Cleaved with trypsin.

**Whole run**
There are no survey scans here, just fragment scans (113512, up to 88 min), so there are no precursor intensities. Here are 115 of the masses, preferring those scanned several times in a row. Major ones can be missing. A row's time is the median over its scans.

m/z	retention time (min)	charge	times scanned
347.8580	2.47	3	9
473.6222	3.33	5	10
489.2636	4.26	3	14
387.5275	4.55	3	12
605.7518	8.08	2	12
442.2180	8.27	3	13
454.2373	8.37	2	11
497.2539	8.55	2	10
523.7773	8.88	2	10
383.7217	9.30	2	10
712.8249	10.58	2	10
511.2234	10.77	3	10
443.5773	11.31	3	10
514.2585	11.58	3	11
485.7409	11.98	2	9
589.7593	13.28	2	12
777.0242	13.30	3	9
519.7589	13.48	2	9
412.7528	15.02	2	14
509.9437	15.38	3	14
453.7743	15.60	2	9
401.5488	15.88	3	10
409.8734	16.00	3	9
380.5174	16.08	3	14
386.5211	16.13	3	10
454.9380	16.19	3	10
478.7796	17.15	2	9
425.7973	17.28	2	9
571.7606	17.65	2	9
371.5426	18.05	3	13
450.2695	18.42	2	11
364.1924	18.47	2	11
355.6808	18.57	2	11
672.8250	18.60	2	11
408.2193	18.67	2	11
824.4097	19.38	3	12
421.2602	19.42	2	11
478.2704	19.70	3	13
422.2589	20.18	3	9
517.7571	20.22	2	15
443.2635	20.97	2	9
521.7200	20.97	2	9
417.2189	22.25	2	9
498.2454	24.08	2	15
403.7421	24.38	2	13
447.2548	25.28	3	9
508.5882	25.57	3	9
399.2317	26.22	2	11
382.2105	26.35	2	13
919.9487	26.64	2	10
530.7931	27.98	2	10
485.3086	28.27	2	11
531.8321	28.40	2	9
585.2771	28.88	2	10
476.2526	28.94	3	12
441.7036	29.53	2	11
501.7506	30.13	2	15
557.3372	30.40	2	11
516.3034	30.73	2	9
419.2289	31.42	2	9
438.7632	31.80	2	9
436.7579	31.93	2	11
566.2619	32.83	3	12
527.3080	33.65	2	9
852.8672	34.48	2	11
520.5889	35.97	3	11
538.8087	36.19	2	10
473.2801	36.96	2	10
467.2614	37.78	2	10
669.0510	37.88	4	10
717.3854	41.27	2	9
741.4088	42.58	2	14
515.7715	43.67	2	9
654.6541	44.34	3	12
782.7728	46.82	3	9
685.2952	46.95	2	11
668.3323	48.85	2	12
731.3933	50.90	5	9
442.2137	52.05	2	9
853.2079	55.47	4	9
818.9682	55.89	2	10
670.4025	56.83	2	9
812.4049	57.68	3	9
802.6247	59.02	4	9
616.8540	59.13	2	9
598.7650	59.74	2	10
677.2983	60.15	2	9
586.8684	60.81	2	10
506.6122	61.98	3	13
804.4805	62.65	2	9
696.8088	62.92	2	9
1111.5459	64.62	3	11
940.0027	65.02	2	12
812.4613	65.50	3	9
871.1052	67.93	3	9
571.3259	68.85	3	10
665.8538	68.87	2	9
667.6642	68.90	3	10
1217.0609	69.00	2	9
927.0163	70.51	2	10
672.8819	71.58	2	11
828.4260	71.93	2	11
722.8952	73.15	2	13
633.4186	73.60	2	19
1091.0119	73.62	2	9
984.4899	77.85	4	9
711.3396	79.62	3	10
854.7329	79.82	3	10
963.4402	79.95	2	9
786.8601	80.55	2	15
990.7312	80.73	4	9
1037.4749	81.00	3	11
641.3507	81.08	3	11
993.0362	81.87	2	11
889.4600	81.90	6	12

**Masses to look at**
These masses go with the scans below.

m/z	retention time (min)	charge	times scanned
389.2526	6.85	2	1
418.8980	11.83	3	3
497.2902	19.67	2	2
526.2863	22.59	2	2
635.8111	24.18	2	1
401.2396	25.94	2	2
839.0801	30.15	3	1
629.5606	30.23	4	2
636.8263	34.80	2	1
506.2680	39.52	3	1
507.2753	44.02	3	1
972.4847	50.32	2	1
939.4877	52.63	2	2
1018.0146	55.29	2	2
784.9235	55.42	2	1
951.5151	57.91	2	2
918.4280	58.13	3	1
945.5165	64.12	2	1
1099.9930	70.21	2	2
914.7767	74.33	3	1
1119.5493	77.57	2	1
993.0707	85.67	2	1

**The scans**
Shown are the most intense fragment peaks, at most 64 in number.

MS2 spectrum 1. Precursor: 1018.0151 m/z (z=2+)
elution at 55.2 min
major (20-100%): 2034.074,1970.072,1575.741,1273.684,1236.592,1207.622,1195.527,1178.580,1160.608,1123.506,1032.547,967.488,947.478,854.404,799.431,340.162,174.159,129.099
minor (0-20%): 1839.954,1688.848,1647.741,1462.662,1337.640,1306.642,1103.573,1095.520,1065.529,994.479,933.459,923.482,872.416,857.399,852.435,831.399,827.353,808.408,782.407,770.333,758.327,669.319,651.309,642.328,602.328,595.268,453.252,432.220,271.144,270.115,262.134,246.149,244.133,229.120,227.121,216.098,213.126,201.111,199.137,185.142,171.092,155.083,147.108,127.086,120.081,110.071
Best candidate: GPDPEVYVHEIPGGQLTNL
Estimated probability: 99%
Also possible: none close
Ions assigned: 246.149: y2 +NL, 799.431: y8, 155.083: b2 +GP, 595.268: b6, 758.327: b7 +Y, 857.399: b8 +V, 994.479: b9 +H, 1123.506: b10 +E, 1236.592: b11 +I, 1575.741: b15, 1688.848: b16 +L, 229.120: y2-NH3, 782.407: y8-NH3, 1160.608: y11-H2O, 127.086: a2, 340.162: internal PGGQ, 110.071: H immonium

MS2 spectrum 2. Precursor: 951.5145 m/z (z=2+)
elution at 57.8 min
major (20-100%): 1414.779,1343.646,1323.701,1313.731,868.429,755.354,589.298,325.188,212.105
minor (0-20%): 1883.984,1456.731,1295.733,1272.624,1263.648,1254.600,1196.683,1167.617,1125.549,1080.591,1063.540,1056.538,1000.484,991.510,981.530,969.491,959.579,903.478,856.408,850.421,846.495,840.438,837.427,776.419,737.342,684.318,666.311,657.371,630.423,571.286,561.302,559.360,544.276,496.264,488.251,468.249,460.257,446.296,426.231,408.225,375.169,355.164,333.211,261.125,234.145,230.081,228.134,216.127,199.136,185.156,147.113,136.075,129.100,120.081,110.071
Best candidate: YPNLTPEQLSEAIIVSK
Estimated probability: 95%
Also possible: none close
Ions assigned: 147.113: y1 +K, 234.145: y2 +S, 333.211: y3 +V, 446.296: y4 +I, 630.423: y6 +AI, 846.495: y8 +SE, 959.579: y9 +L, 1313.731: y12 +PEQ, 657.371: y12^2+, 1414.779: y13 +T, 261.125: b2 +YP, 375.169: b3 +N, 488.251: b4 +L, 589.298: b5 +T, 1056.538: b9, 1272.624: b11 +SE, 1343.646: b12 +A, 1456.731: b13 +I, 1295.733: y12-H2O, 571.286: b5-H2O, 1125.549: b10-H2O, 1254.600: b11-H2O, 460.257: a4, 561.302: a5, 212.105: internal PN, 228.134: internal NL, 325.188: internal PNL, 355.164: internal PEQ, 468.249: internal PEQL, 684.318: internal PEQLSE, 136.075: Y immonium

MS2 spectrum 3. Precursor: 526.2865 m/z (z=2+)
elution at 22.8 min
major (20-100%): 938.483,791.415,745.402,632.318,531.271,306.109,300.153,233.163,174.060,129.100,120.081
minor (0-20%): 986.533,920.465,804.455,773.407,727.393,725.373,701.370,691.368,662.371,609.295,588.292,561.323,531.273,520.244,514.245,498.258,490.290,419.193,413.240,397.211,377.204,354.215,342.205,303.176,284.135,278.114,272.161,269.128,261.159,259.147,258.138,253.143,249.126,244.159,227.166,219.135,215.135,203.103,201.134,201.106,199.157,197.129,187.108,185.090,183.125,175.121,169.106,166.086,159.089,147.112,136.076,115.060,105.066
Best candidate: IFETALTEK
Estimated probability: 99%
Also possible: none close
Ions assigned: 147.112: y1 +K, 377.204: y3 +TE, 490.290: y4 +L, 561.323: y5 +A, 662.371: y6 +T, 791.415: y7 +E, 938.483: y8 +F, 261.159: b2 +IF, 272.161: y5-H2O^2+, 773.407: y7-H2O, 920.465: y8-H2O, 233.163: a2, 120.081: F immonium

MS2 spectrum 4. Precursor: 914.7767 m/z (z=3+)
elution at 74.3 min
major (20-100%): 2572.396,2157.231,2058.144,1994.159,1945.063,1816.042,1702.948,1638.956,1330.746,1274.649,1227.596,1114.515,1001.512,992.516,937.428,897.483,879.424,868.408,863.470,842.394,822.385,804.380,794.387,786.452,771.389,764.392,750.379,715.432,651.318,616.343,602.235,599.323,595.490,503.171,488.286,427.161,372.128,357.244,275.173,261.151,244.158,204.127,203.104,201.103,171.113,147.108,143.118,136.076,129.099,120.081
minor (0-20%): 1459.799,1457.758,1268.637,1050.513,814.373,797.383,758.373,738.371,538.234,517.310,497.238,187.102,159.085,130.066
Best candidate: ILN[+0.9840]GFAFVEFEEADSASQAVQNVAGK
Estimated probability: 75%
Also possible: none close
Ions assigned: 275.173: y3 +AGK, 488.286: y5 +NV, 616.343: y6 +Q, 786.452: y8 +AV, 1274.649: y13, 863.470: b8, 992.516: b9 +E, 1268.637: b11 +FE, 897.483: y9-NH3, 599.323: b6-H2O, 120.081: F immonium

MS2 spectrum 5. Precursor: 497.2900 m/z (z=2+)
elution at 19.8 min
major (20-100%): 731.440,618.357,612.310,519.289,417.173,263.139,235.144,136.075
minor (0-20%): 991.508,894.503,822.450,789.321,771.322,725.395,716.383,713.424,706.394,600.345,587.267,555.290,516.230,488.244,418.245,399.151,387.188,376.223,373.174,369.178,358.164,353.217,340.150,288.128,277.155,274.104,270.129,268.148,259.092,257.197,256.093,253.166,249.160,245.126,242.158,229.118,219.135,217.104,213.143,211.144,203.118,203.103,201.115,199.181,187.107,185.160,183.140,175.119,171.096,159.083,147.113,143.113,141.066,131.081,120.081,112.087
Best candidate: VYLVTGVSR
Estimated probability: 99%
Also possible: none close
Ions assigned: 175.119: y1 +R, 418.245: y4 +GVS, 519.289: y5 +T, 618.357: y6 +V, 731.440: y7 +L, 894.503: y8 +Y, 263.139: b2 +VY, 376.223: b3 +L, 600.345: y6-H2O, 713.424: y7-H2O, 245.126: b2-H2O, 235.144: a2, 187.107: internal VS, 249.160: internal YL-CO, 277.155: internal YL, 112.087: R-NH3 immonium, 136.075: Y immonium

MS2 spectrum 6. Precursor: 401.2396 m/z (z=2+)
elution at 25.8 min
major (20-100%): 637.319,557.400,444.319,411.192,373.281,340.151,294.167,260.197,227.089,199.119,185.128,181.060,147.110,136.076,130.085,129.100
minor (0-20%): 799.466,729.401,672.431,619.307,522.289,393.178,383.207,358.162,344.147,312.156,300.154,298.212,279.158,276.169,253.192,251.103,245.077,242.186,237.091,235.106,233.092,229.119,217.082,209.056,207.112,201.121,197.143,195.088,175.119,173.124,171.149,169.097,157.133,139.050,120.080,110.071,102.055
Best candidate: EDLALLK
Estimated probability: 99%
Also possible: none close
Ions assigned: 260.197: y2 +LK, 373.281: y3 +L, 444.319: y4 +A, 557.400: y5 +L, 672.431: y6 +D, 245.077: b2 +ED, 358.162: b3 +L, 130.085: y1-NH3, 242.186: y2-H2O, 340.151: b3-H2O, 411.192: b4-H2O, 102.055: a1, 217.082: a2, 157.133: internal LA-CO, 185.128: internal LA, 229.119: internal DL, 298.212: internal LAL, 300.154: internal DLA

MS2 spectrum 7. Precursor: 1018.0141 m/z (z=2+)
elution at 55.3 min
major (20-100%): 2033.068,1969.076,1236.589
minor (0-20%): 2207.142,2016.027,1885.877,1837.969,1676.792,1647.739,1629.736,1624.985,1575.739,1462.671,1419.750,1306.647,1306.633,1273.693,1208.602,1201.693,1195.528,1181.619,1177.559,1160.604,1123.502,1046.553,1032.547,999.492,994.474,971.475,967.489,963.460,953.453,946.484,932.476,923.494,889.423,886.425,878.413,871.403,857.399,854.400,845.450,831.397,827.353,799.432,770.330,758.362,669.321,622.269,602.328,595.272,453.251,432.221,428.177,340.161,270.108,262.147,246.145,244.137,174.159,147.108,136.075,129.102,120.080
Same precursor as scan 1 and at about the same time. Recurring here: that scan's b6, b8, b9, b10, b11, b15, y2 and y8.
Best candidate: GPDPEVYVHEIPGGQLTNL
Estimated probability: 90%
Also possible: none close
Ions assigned: 246.145: y2 +NL, 799.432: y8, 270.108: b3 +GPD, 595.272: b6 +PEV, 857.399: b8 +YV, 994.474: b9 +H, 1123.502: b10 +E, 1236.589: b11 +I, 1575.739: b15, 1160.604: y11-H2O, 886.425: b17-H2O^2+, 1208.602: a11, 340.161: internal PGGQ, 136.075: Y immonium

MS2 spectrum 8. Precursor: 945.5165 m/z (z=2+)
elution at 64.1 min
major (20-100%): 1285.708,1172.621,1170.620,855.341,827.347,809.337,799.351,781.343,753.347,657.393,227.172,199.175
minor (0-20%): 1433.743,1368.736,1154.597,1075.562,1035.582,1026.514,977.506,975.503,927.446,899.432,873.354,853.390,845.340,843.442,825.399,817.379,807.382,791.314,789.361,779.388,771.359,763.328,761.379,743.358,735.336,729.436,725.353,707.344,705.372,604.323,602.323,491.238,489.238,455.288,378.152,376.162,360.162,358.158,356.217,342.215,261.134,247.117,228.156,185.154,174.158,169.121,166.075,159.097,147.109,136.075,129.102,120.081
Best candidate: LIEVM[+15.9949]LPTMDAPSNLVK as its M+3 isotope
Estimated probability: 90%
Also possible: none close
Ions assigned: 657.393: y6, 843.442: y8 +DA, 1075.562: y10 +TM, 1172.621: y11 +P, 227.172: b2 +LI, 356.217: b3 +E, 455.288: b4 +V, 602.323: b5 +M[+15.9949], 129.102: y1-H2O, 1154.597: y11-H2O, 489.238: internal IEVM[+15.9949]

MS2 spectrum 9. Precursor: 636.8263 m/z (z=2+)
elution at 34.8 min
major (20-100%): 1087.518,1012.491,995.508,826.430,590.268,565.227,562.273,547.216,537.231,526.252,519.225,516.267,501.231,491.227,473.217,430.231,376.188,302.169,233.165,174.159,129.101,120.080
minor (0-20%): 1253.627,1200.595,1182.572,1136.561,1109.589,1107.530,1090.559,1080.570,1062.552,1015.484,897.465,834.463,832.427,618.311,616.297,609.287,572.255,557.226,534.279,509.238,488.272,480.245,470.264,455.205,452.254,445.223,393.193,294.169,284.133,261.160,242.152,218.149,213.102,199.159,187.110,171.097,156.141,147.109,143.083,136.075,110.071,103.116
Best candidate: LFDAPLDAPDAK
Estimated probability: 99%
Also possible: none close
Ions assigned: 218.149: y2 +AK, 430.231: y4 +PD, 616.297: y6 +DA, 826.430: y8 +PL, 897.465: y9 +A, 1012.491: y10 +D, 261.160: b2 +LF, 376.188: b3 +D, 129.101: y1-H2O, 233.165: a2, 609.287: internal PLDAPD, 120.080: F immonium

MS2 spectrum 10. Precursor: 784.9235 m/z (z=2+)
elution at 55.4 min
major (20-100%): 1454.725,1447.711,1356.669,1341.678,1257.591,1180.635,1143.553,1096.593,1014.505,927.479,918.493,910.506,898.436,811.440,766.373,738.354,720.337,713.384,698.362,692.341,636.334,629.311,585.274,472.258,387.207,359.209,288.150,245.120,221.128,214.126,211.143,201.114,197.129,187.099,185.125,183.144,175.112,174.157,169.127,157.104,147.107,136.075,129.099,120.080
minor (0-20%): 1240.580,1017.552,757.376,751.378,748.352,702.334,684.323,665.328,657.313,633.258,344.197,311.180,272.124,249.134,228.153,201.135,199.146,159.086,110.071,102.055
Best candidate: DVGAKWVILGHSER as its M+2 isotope
Estimated probability: 80%
Also possible: none close
Ions assigned: 585.274: y5, 698.362: y6 +L, 811.440: y7 +I, 910.506: y8 +V, 1096.593: y9 +W, 272.124: b3 +DVG, 102.055: E immonium, 110.071: H immonium

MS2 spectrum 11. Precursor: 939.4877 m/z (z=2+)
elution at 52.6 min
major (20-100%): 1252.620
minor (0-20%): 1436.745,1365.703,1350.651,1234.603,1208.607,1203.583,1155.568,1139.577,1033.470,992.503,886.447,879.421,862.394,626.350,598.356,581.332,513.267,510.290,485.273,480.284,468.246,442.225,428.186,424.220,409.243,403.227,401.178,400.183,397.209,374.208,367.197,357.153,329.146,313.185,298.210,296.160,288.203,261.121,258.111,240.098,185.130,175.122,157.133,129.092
Best candidate: IAEQAIPYIPTYDDLR
Estimated probability: 99%
Also possible: none close
Ions assigned: 175.122: y1 +R, 288.203: y2 +L, 403.227: y3 +D, 879.421: y7, 992.503: y8 +I, 1155.568: y9 +Y, 1252.620: y10 +P, 1365.703: y11 +I, 1436.745: y12 +A, 185.130: b2 +IA, 442.225: b4 +EQ, 513.267: b5 +A, 626.350: b6 +I, 862.394: y7-NH3, 1234.603: y10-H2O, 296.160: b3-H2O, 424.220: b4-H2O, 157.133: a2, 485.273: a5, 598.356: a6, 240.098: internal EQ-H2O, 258.111: internal EQ, 313.185: internal QAI, 329.146: internal AEQ, 374.208: internal IPY, 400.183: internal AEQA

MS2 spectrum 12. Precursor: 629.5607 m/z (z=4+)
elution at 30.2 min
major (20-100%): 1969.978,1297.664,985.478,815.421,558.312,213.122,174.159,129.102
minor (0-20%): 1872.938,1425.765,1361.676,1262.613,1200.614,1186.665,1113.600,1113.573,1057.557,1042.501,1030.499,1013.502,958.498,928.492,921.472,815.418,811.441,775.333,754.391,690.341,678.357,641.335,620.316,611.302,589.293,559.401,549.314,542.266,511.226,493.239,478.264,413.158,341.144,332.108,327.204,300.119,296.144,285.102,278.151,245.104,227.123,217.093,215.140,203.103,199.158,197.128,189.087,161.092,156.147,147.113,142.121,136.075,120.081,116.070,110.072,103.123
Best candidate: ITSEDPNEGFKPSGGALHELNFR
Estimated probability: 99%
Also possible: none close
Ions assigned: 549.314: y4, 678.357: y5 +E, 815.418: y6 +H, 928.492: y7 +L, 1113.573: y10 +GGA, 1200.614: y11 +S, 1297.664: y12 +P, 1425.765: y13 +K, 815.421: y15^2+ +GF, 1872.938: y17 +NE, 1969.978: y18 +P, 985.478: y18^2+, 215.140: b2 +IT, 197.128: b2-H2O, 332.108: internal SED, 341.144: internal PNE, 110.072: H immonium, 120.081: F immonium

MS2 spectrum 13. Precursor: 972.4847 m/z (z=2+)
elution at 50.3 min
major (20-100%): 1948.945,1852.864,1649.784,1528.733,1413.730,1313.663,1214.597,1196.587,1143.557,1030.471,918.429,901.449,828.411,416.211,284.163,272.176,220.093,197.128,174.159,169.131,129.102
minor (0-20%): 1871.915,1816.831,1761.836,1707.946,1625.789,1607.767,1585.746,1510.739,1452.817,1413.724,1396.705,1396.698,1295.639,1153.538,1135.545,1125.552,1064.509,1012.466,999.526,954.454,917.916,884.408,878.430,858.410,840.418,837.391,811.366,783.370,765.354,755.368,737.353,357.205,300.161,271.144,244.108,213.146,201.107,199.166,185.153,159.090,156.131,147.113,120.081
Best candidate: ENLFFNHQLAVTNPVSN
Estimated probability: 99%
Also possible: none close
Ions assigned: 220.093: y2 +SN, 416.211: y4 +PV, 765.354: b6, 1030.471: b8 +HQ, 1143.557: b9 +L, 1214.597: b10 +A, 1313.663: b11 +V, 1528.733: b13 +TN, 1625.789: b14 +P, 884.408: b7-H2O, 1012.466: b8-H2O, 1125.552: b9-H2O, 1196.587: b10-H2O, 1295.639: b11-H2O, 1396.698: b12-H2O, 1510.739: b13-H2O, 1607.767: b14-H2O, 120.081: F immonium

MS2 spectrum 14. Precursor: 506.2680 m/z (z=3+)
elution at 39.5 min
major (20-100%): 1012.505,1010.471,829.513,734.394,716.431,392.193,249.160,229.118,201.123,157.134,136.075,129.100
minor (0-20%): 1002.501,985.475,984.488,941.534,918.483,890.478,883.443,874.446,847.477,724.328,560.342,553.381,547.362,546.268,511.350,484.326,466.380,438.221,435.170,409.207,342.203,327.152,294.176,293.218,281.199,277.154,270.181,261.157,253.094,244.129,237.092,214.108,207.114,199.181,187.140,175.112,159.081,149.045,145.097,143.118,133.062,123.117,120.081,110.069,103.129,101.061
Best candidate: DLATLQSQIHDFK as its M+1 isotope
Estimated probability: 90%
Also possible: none close
Ions assigned: 409.207: y3 +DFK, 546.268: y4 +H, 874.446: y7 +SQI, 1002.501: y8 +Q, 229.118: b2 +DL, 277.154: y2-NH3, 984.488: y8-H2O, 985.475: y8-NH3, 201.123: a2, 120.081: F immonium

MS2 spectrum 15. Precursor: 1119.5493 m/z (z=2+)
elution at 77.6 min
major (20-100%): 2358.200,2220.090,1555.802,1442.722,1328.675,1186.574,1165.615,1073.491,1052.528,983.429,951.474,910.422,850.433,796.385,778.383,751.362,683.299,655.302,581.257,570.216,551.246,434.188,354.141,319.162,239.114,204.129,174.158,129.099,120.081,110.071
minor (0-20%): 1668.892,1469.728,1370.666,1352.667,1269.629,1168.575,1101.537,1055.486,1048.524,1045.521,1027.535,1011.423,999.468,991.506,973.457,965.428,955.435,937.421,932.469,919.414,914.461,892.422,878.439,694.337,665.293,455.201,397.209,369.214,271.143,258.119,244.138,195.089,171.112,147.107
Best candidate: THDTDILNYLTTVGLFDDGK
Estimated probability: 99%
Also possible: none close
Ions assigned: 319.162: y3 +DGK, 434.188: y4 +D, 581.257: y5 +F, 694.337: y6 +L, 751.362: y7 +G, 850.433: y8 +V, 951.474: y9 +T, 1052.528: y10 +T, 1165.615: y11 +L, 1328.675: y12 +Y, 1442.722: y13 +N, 1555.802: y14 +L, 1668.892: y15 +I, 239.114: b2 +TH, 354.141: b3 +D, 570.216: b5 +TD, 683.299: b6 +I, 796.385: b7 +L, 910.422: b8 +N, 1073.491: b9 +Y, 1186.574: b10 +L, 665.293: b6-H2O, 892.422: b8-H2O, 1055.486: b9-H2O, 1168.575: b10-H2O, 1370.666: b12-H2O, 1469.728: b13-H2O, 655.302: a6, 171.112: internal GL, 110.071: H immonium, 120.081: F immonium

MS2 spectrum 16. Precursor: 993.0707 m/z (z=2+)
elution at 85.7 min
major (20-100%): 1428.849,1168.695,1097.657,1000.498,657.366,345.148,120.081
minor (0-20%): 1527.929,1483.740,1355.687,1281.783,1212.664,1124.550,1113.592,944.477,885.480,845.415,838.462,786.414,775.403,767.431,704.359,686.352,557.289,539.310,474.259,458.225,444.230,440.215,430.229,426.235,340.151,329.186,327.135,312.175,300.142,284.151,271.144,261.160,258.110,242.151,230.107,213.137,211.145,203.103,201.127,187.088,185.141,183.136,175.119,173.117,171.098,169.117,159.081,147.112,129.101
Best candidate: SAADIVFLAPGLSAIIDALK
Estimated probability: 90%
Also possible: none close
Ions assigned: 147.112: y1 +K, 1097.657: y11, 1168.695: y12 +A, 1281.783: y13 +L, 1428.849: y14 +F, 1527.929: y15 +V, 458.225: b5, 557.289: b6 +V, 704.359: b7 +F, 129.101: y1-H2O, 327.135: b4-H2O, 440.215: b5-H2O, 686.352: b7-H2O, 430.229: a5, 258.110: internal AAD, 261.160: internal FL, 426.235: internal PGLSA, 120.081: F immonium

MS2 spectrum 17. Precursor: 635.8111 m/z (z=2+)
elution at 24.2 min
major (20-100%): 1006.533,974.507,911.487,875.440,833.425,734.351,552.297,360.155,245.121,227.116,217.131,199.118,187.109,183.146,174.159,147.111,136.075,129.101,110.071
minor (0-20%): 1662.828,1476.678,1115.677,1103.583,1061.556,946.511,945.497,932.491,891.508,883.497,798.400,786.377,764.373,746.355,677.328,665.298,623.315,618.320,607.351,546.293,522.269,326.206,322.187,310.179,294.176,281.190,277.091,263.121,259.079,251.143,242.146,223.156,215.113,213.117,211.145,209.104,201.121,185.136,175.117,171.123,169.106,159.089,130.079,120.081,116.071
Best candidate: no confident match

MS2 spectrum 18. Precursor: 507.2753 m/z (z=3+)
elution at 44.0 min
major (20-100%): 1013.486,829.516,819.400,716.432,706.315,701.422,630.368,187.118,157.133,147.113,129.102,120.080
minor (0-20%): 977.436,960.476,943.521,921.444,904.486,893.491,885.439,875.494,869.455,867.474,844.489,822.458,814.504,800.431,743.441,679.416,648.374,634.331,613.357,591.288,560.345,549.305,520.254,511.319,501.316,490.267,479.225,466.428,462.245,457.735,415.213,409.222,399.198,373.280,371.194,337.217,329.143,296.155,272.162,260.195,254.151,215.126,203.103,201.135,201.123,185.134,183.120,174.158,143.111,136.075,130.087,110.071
Best candidate: SRFEADLAQEILK
Estimated probability: 99%
Also possible: none close
Ions assigned: 147.113: y1 +K, 260.195: y2 +L, 373.280: y3 +I, 701.422: y6 +AQE, 814.504: y7 +L, 520.254: b4, 591.288: b5 +A, 706.315: b6 +D, 819.400: b7 +L, 129.102: y1-H2O, 130.087: y1-NH3, 613.357: y5-NH3, 329.143: internal AQE, 371.194: internal QEI, 120.080: F immonium

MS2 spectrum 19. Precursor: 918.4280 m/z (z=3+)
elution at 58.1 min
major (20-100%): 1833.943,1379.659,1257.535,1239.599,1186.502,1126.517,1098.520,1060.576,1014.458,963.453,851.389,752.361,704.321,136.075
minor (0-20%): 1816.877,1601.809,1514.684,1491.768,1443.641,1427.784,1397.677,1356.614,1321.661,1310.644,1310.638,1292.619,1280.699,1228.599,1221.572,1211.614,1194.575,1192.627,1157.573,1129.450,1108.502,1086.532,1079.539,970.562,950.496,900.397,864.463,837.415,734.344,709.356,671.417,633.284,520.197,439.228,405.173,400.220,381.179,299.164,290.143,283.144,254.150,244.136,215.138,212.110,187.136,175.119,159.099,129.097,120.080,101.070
Best candidate: SLTHPSEPNYLASVAGDYFALDDDR
Estimated probability: 99%
Also possible: none close
Ions assigned: 175.119: y1 +R, 290.143: y2 +D, 405.173: y3 +D, 520.197: y4 +D, 633.284: y5 +L, 704.321: y6 +A, 851.389: y7 +F, 1014.458: y8 +Y, 1186.502: y10 +GD, 1257.535: y11 +A, 1356.614: y12 +V, 1443.641: y13 +S, 1514.684: y14 +A, 439.228: b4, 752.361: b7 +PSE, 963.453: b9 +PN, 1126.517: b10 +Y, 1239.599: b11 +L, 1310.638: b12 +A, 1397.677: b13 +S, 734.344: b7-H2O, 1108.502: b10-H2O, 1292.619: b12-H2O, 1379.659: b13-H2O, 1098.520: a10, 1211.614: a11, 215.138: internal LT, 120.080: F immonium, 136.075: Y immonium

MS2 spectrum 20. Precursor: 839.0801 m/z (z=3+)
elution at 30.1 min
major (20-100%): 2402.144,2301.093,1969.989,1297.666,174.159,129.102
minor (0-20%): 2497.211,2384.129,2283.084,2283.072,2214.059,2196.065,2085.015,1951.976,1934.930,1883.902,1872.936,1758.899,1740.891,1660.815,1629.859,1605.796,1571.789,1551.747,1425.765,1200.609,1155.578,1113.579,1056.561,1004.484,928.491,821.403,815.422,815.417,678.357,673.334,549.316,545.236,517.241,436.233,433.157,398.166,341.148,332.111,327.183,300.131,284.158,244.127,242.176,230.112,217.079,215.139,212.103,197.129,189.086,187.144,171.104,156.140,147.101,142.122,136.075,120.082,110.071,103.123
The same neutral mass as scan 12, at another charge and at about the same time. The peaks in common include that scan's y7, y10, y11, y12, y13, y15^2+, y17 and y18.
Best candidate: ITSEDPNEGFKPSGGALHELNFR
Estimated probability: 99%
Also possible: none close
Ions assigned: 436.233: y3 +NFR, 549.316: y4 +L, 678.357: y5 +E, 815.417: y6 +H, 928.491: y7 +L, 1056.561: y9 +GA, 1113.579: y10 +G, 1200.609: y11 +S, 1297.666: y12 +P, 1425.765: y13 +K, 1629.859: y15 +GF, 815.422: y15^2+, 1758.899: y16 +E, 1872.936: y17 +N, 1969.989: y18 +P, 2085.015: y19 +D, 2214.059: y20 +E, 2301.093: y21 +S, 2402.144: y22 +T, 215.139: b2 +IT, 1740.891: y16-H2O, 1951.976: y18-H2O, 2196.065: y20-H2O, 2283.084: y21-H2O, 2384.129: y22-H2O, 197.129: b2-H2O, 284.158: b3-H2O, 187.144: a2, 189.086: internal TS, 212.103: internal PN, 332.111: internal SED, 341.148: internal PNE, 398.166: internal PNEG, 433.157: internal TSED, 545.236: internal PNEGF, 673.334: internal PNEGFK, 110.071: H immonium, 120.082: F immonium

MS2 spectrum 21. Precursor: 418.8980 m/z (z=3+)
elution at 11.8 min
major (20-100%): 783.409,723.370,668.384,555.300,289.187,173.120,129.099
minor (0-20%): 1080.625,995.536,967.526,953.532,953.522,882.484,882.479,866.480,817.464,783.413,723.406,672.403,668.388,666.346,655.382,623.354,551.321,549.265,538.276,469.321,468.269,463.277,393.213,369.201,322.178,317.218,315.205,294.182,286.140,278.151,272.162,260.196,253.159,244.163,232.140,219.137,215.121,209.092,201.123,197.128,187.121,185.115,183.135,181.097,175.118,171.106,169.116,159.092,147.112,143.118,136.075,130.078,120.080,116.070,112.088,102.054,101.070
Best candidate: TVTAVDISVHGR
Estimated probability: 99%
Also possible: none close
Ions assigned: 175.118: y1 +R, 232.140: y2 +G, 369.201: y3 +H, 468.269: y4 +V, 555.300: y5 +S, 278.151: y5^2+, 668.384: y6 +I, 783.409: y7 +D, 882.479: y8 +V, 953.522: y9 +A, 201.123: b2 +TV, 538.276: y5-NH3, 272.162: internal VTA, 286.140: internal AVD, 112.088: R-NH3 immonium

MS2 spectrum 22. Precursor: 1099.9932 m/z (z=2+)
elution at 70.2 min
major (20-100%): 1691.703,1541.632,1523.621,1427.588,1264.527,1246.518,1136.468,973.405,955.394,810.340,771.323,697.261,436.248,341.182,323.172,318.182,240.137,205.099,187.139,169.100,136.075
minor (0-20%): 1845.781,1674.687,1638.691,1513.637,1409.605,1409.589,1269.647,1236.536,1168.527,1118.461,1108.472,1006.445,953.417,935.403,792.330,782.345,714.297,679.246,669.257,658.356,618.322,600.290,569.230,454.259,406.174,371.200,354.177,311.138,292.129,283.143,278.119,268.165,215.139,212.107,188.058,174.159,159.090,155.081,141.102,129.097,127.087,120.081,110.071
Best candidate: EEDWHLYYQYNPAATIW
Estimated probability: 99%
Also possible: none close
Ions assigned: 205.099: y1 +W, 318.182: y2 +I, 658.356: y6, 697.261: b5, 810.340: b6 +L, 973.405: b7 +Y, 1136.468: b8 +Y, 1264.527: b9 +Q, 1427.588: b10 +Y, 714.297: b10^2+, 1541.632: b11 +N, 771.323: b11^2+, 1638.691: b12 +P, 679.246: b5-H2O, 792.330: b6-H2O, 955.394: b7-H2O, 1118.461: b8-H2O, 1246.518: b9-H2O, 1409.589: b10-H2O, 1523.621: b11-H2O, 1691.703: b13-H2O, 782.345: a6, 1108.472: a8, 1236.536: a9, 1513.637: a11, 215.139: internal TI, 283.143: internal NPA, 292.129: internal YQ, 341.182: internal PAAT, 354.177: internal NPAA, 406.174: internal QYN, 600.290: internal WHLY, 110.071: H immonium, 136.075: Y immonium, 159.090: W immonium

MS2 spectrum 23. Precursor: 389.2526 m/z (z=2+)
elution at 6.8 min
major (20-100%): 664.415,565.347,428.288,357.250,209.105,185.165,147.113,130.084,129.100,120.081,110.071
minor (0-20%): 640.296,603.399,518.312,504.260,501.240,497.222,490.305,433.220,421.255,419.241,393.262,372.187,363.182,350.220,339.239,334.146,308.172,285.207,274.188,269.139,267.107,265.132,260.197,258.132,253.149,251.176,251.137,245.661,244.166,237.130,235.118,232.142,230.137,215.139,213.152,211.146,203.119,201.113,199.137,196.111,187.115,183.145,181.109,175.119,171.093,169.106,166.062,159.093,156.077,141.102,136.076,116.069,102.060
Best candidate: VHIAPLK
Estimated probability: 45%
Also possible: VHLAPLK (confidence 45%)
Ions assigned for the leading candidate: 147.113: y1 +K, 260.197: y2 +L, 357.250: y3 +P, 428.288: y4 +A, 350.220: b3 +VHI, 421.255: b4 +A, 518.312: b5 +P, 130.084: y1-NH3, 339.239: y3-H2O, 393.262: a4, 419.241: internal HIAP, 110.071: H immonium

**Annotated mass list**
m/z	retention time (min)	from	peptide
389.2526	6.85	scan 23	VHIAPLK (I or L uncertain)
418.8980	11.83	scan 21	TVTAVDISVHGR
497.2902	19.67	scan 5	VYLVTGVSR
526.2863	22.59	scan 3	IFETALTEK
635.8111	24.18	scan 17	unassigned
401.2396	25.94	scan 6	EDLALLK
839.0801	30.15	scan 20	ITSEDPNEGFKPSGGALHELNFR
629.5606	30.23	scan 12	ITSEDPNEGFKPSGGALHELNFR
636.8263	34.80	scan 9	LFDAPLDAPDAK
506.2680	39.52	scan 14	DLATLQSQIHDFK as its M+1 isotope
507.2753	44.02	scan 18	SRFEADLAQEILK
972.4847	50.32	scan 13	ENLFFNHQLAVTNPVSN
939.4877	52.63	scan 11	IAEQAIPYIPTYDDLR
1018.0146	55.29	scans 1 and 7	GPDPEVYVHEIPGGQLTNL
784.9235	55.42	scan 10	DVGAKWVILGHSER as its M+2 isotope (uncertain)
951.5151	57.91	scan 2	YPNLTPEQLSEAIIVSK
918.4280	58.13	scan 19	SLTHPSEPNYLASVAGDYFALDDDR
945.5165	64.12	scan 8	LIEVM[+15.9949]LPTMDAPSNLVK as its M+3 isotope
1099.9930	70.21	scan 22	EEDWHLYYQYNPAATIW
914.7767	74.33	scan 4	ILN[+0.9840]GFAFVEFEEADSASQAVQNVAGK (uncertain)
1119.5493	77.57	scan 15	THDTDILNYLTTVGLFDDGK
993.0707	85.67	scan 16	SAADIVFLAPGLSAIIDALK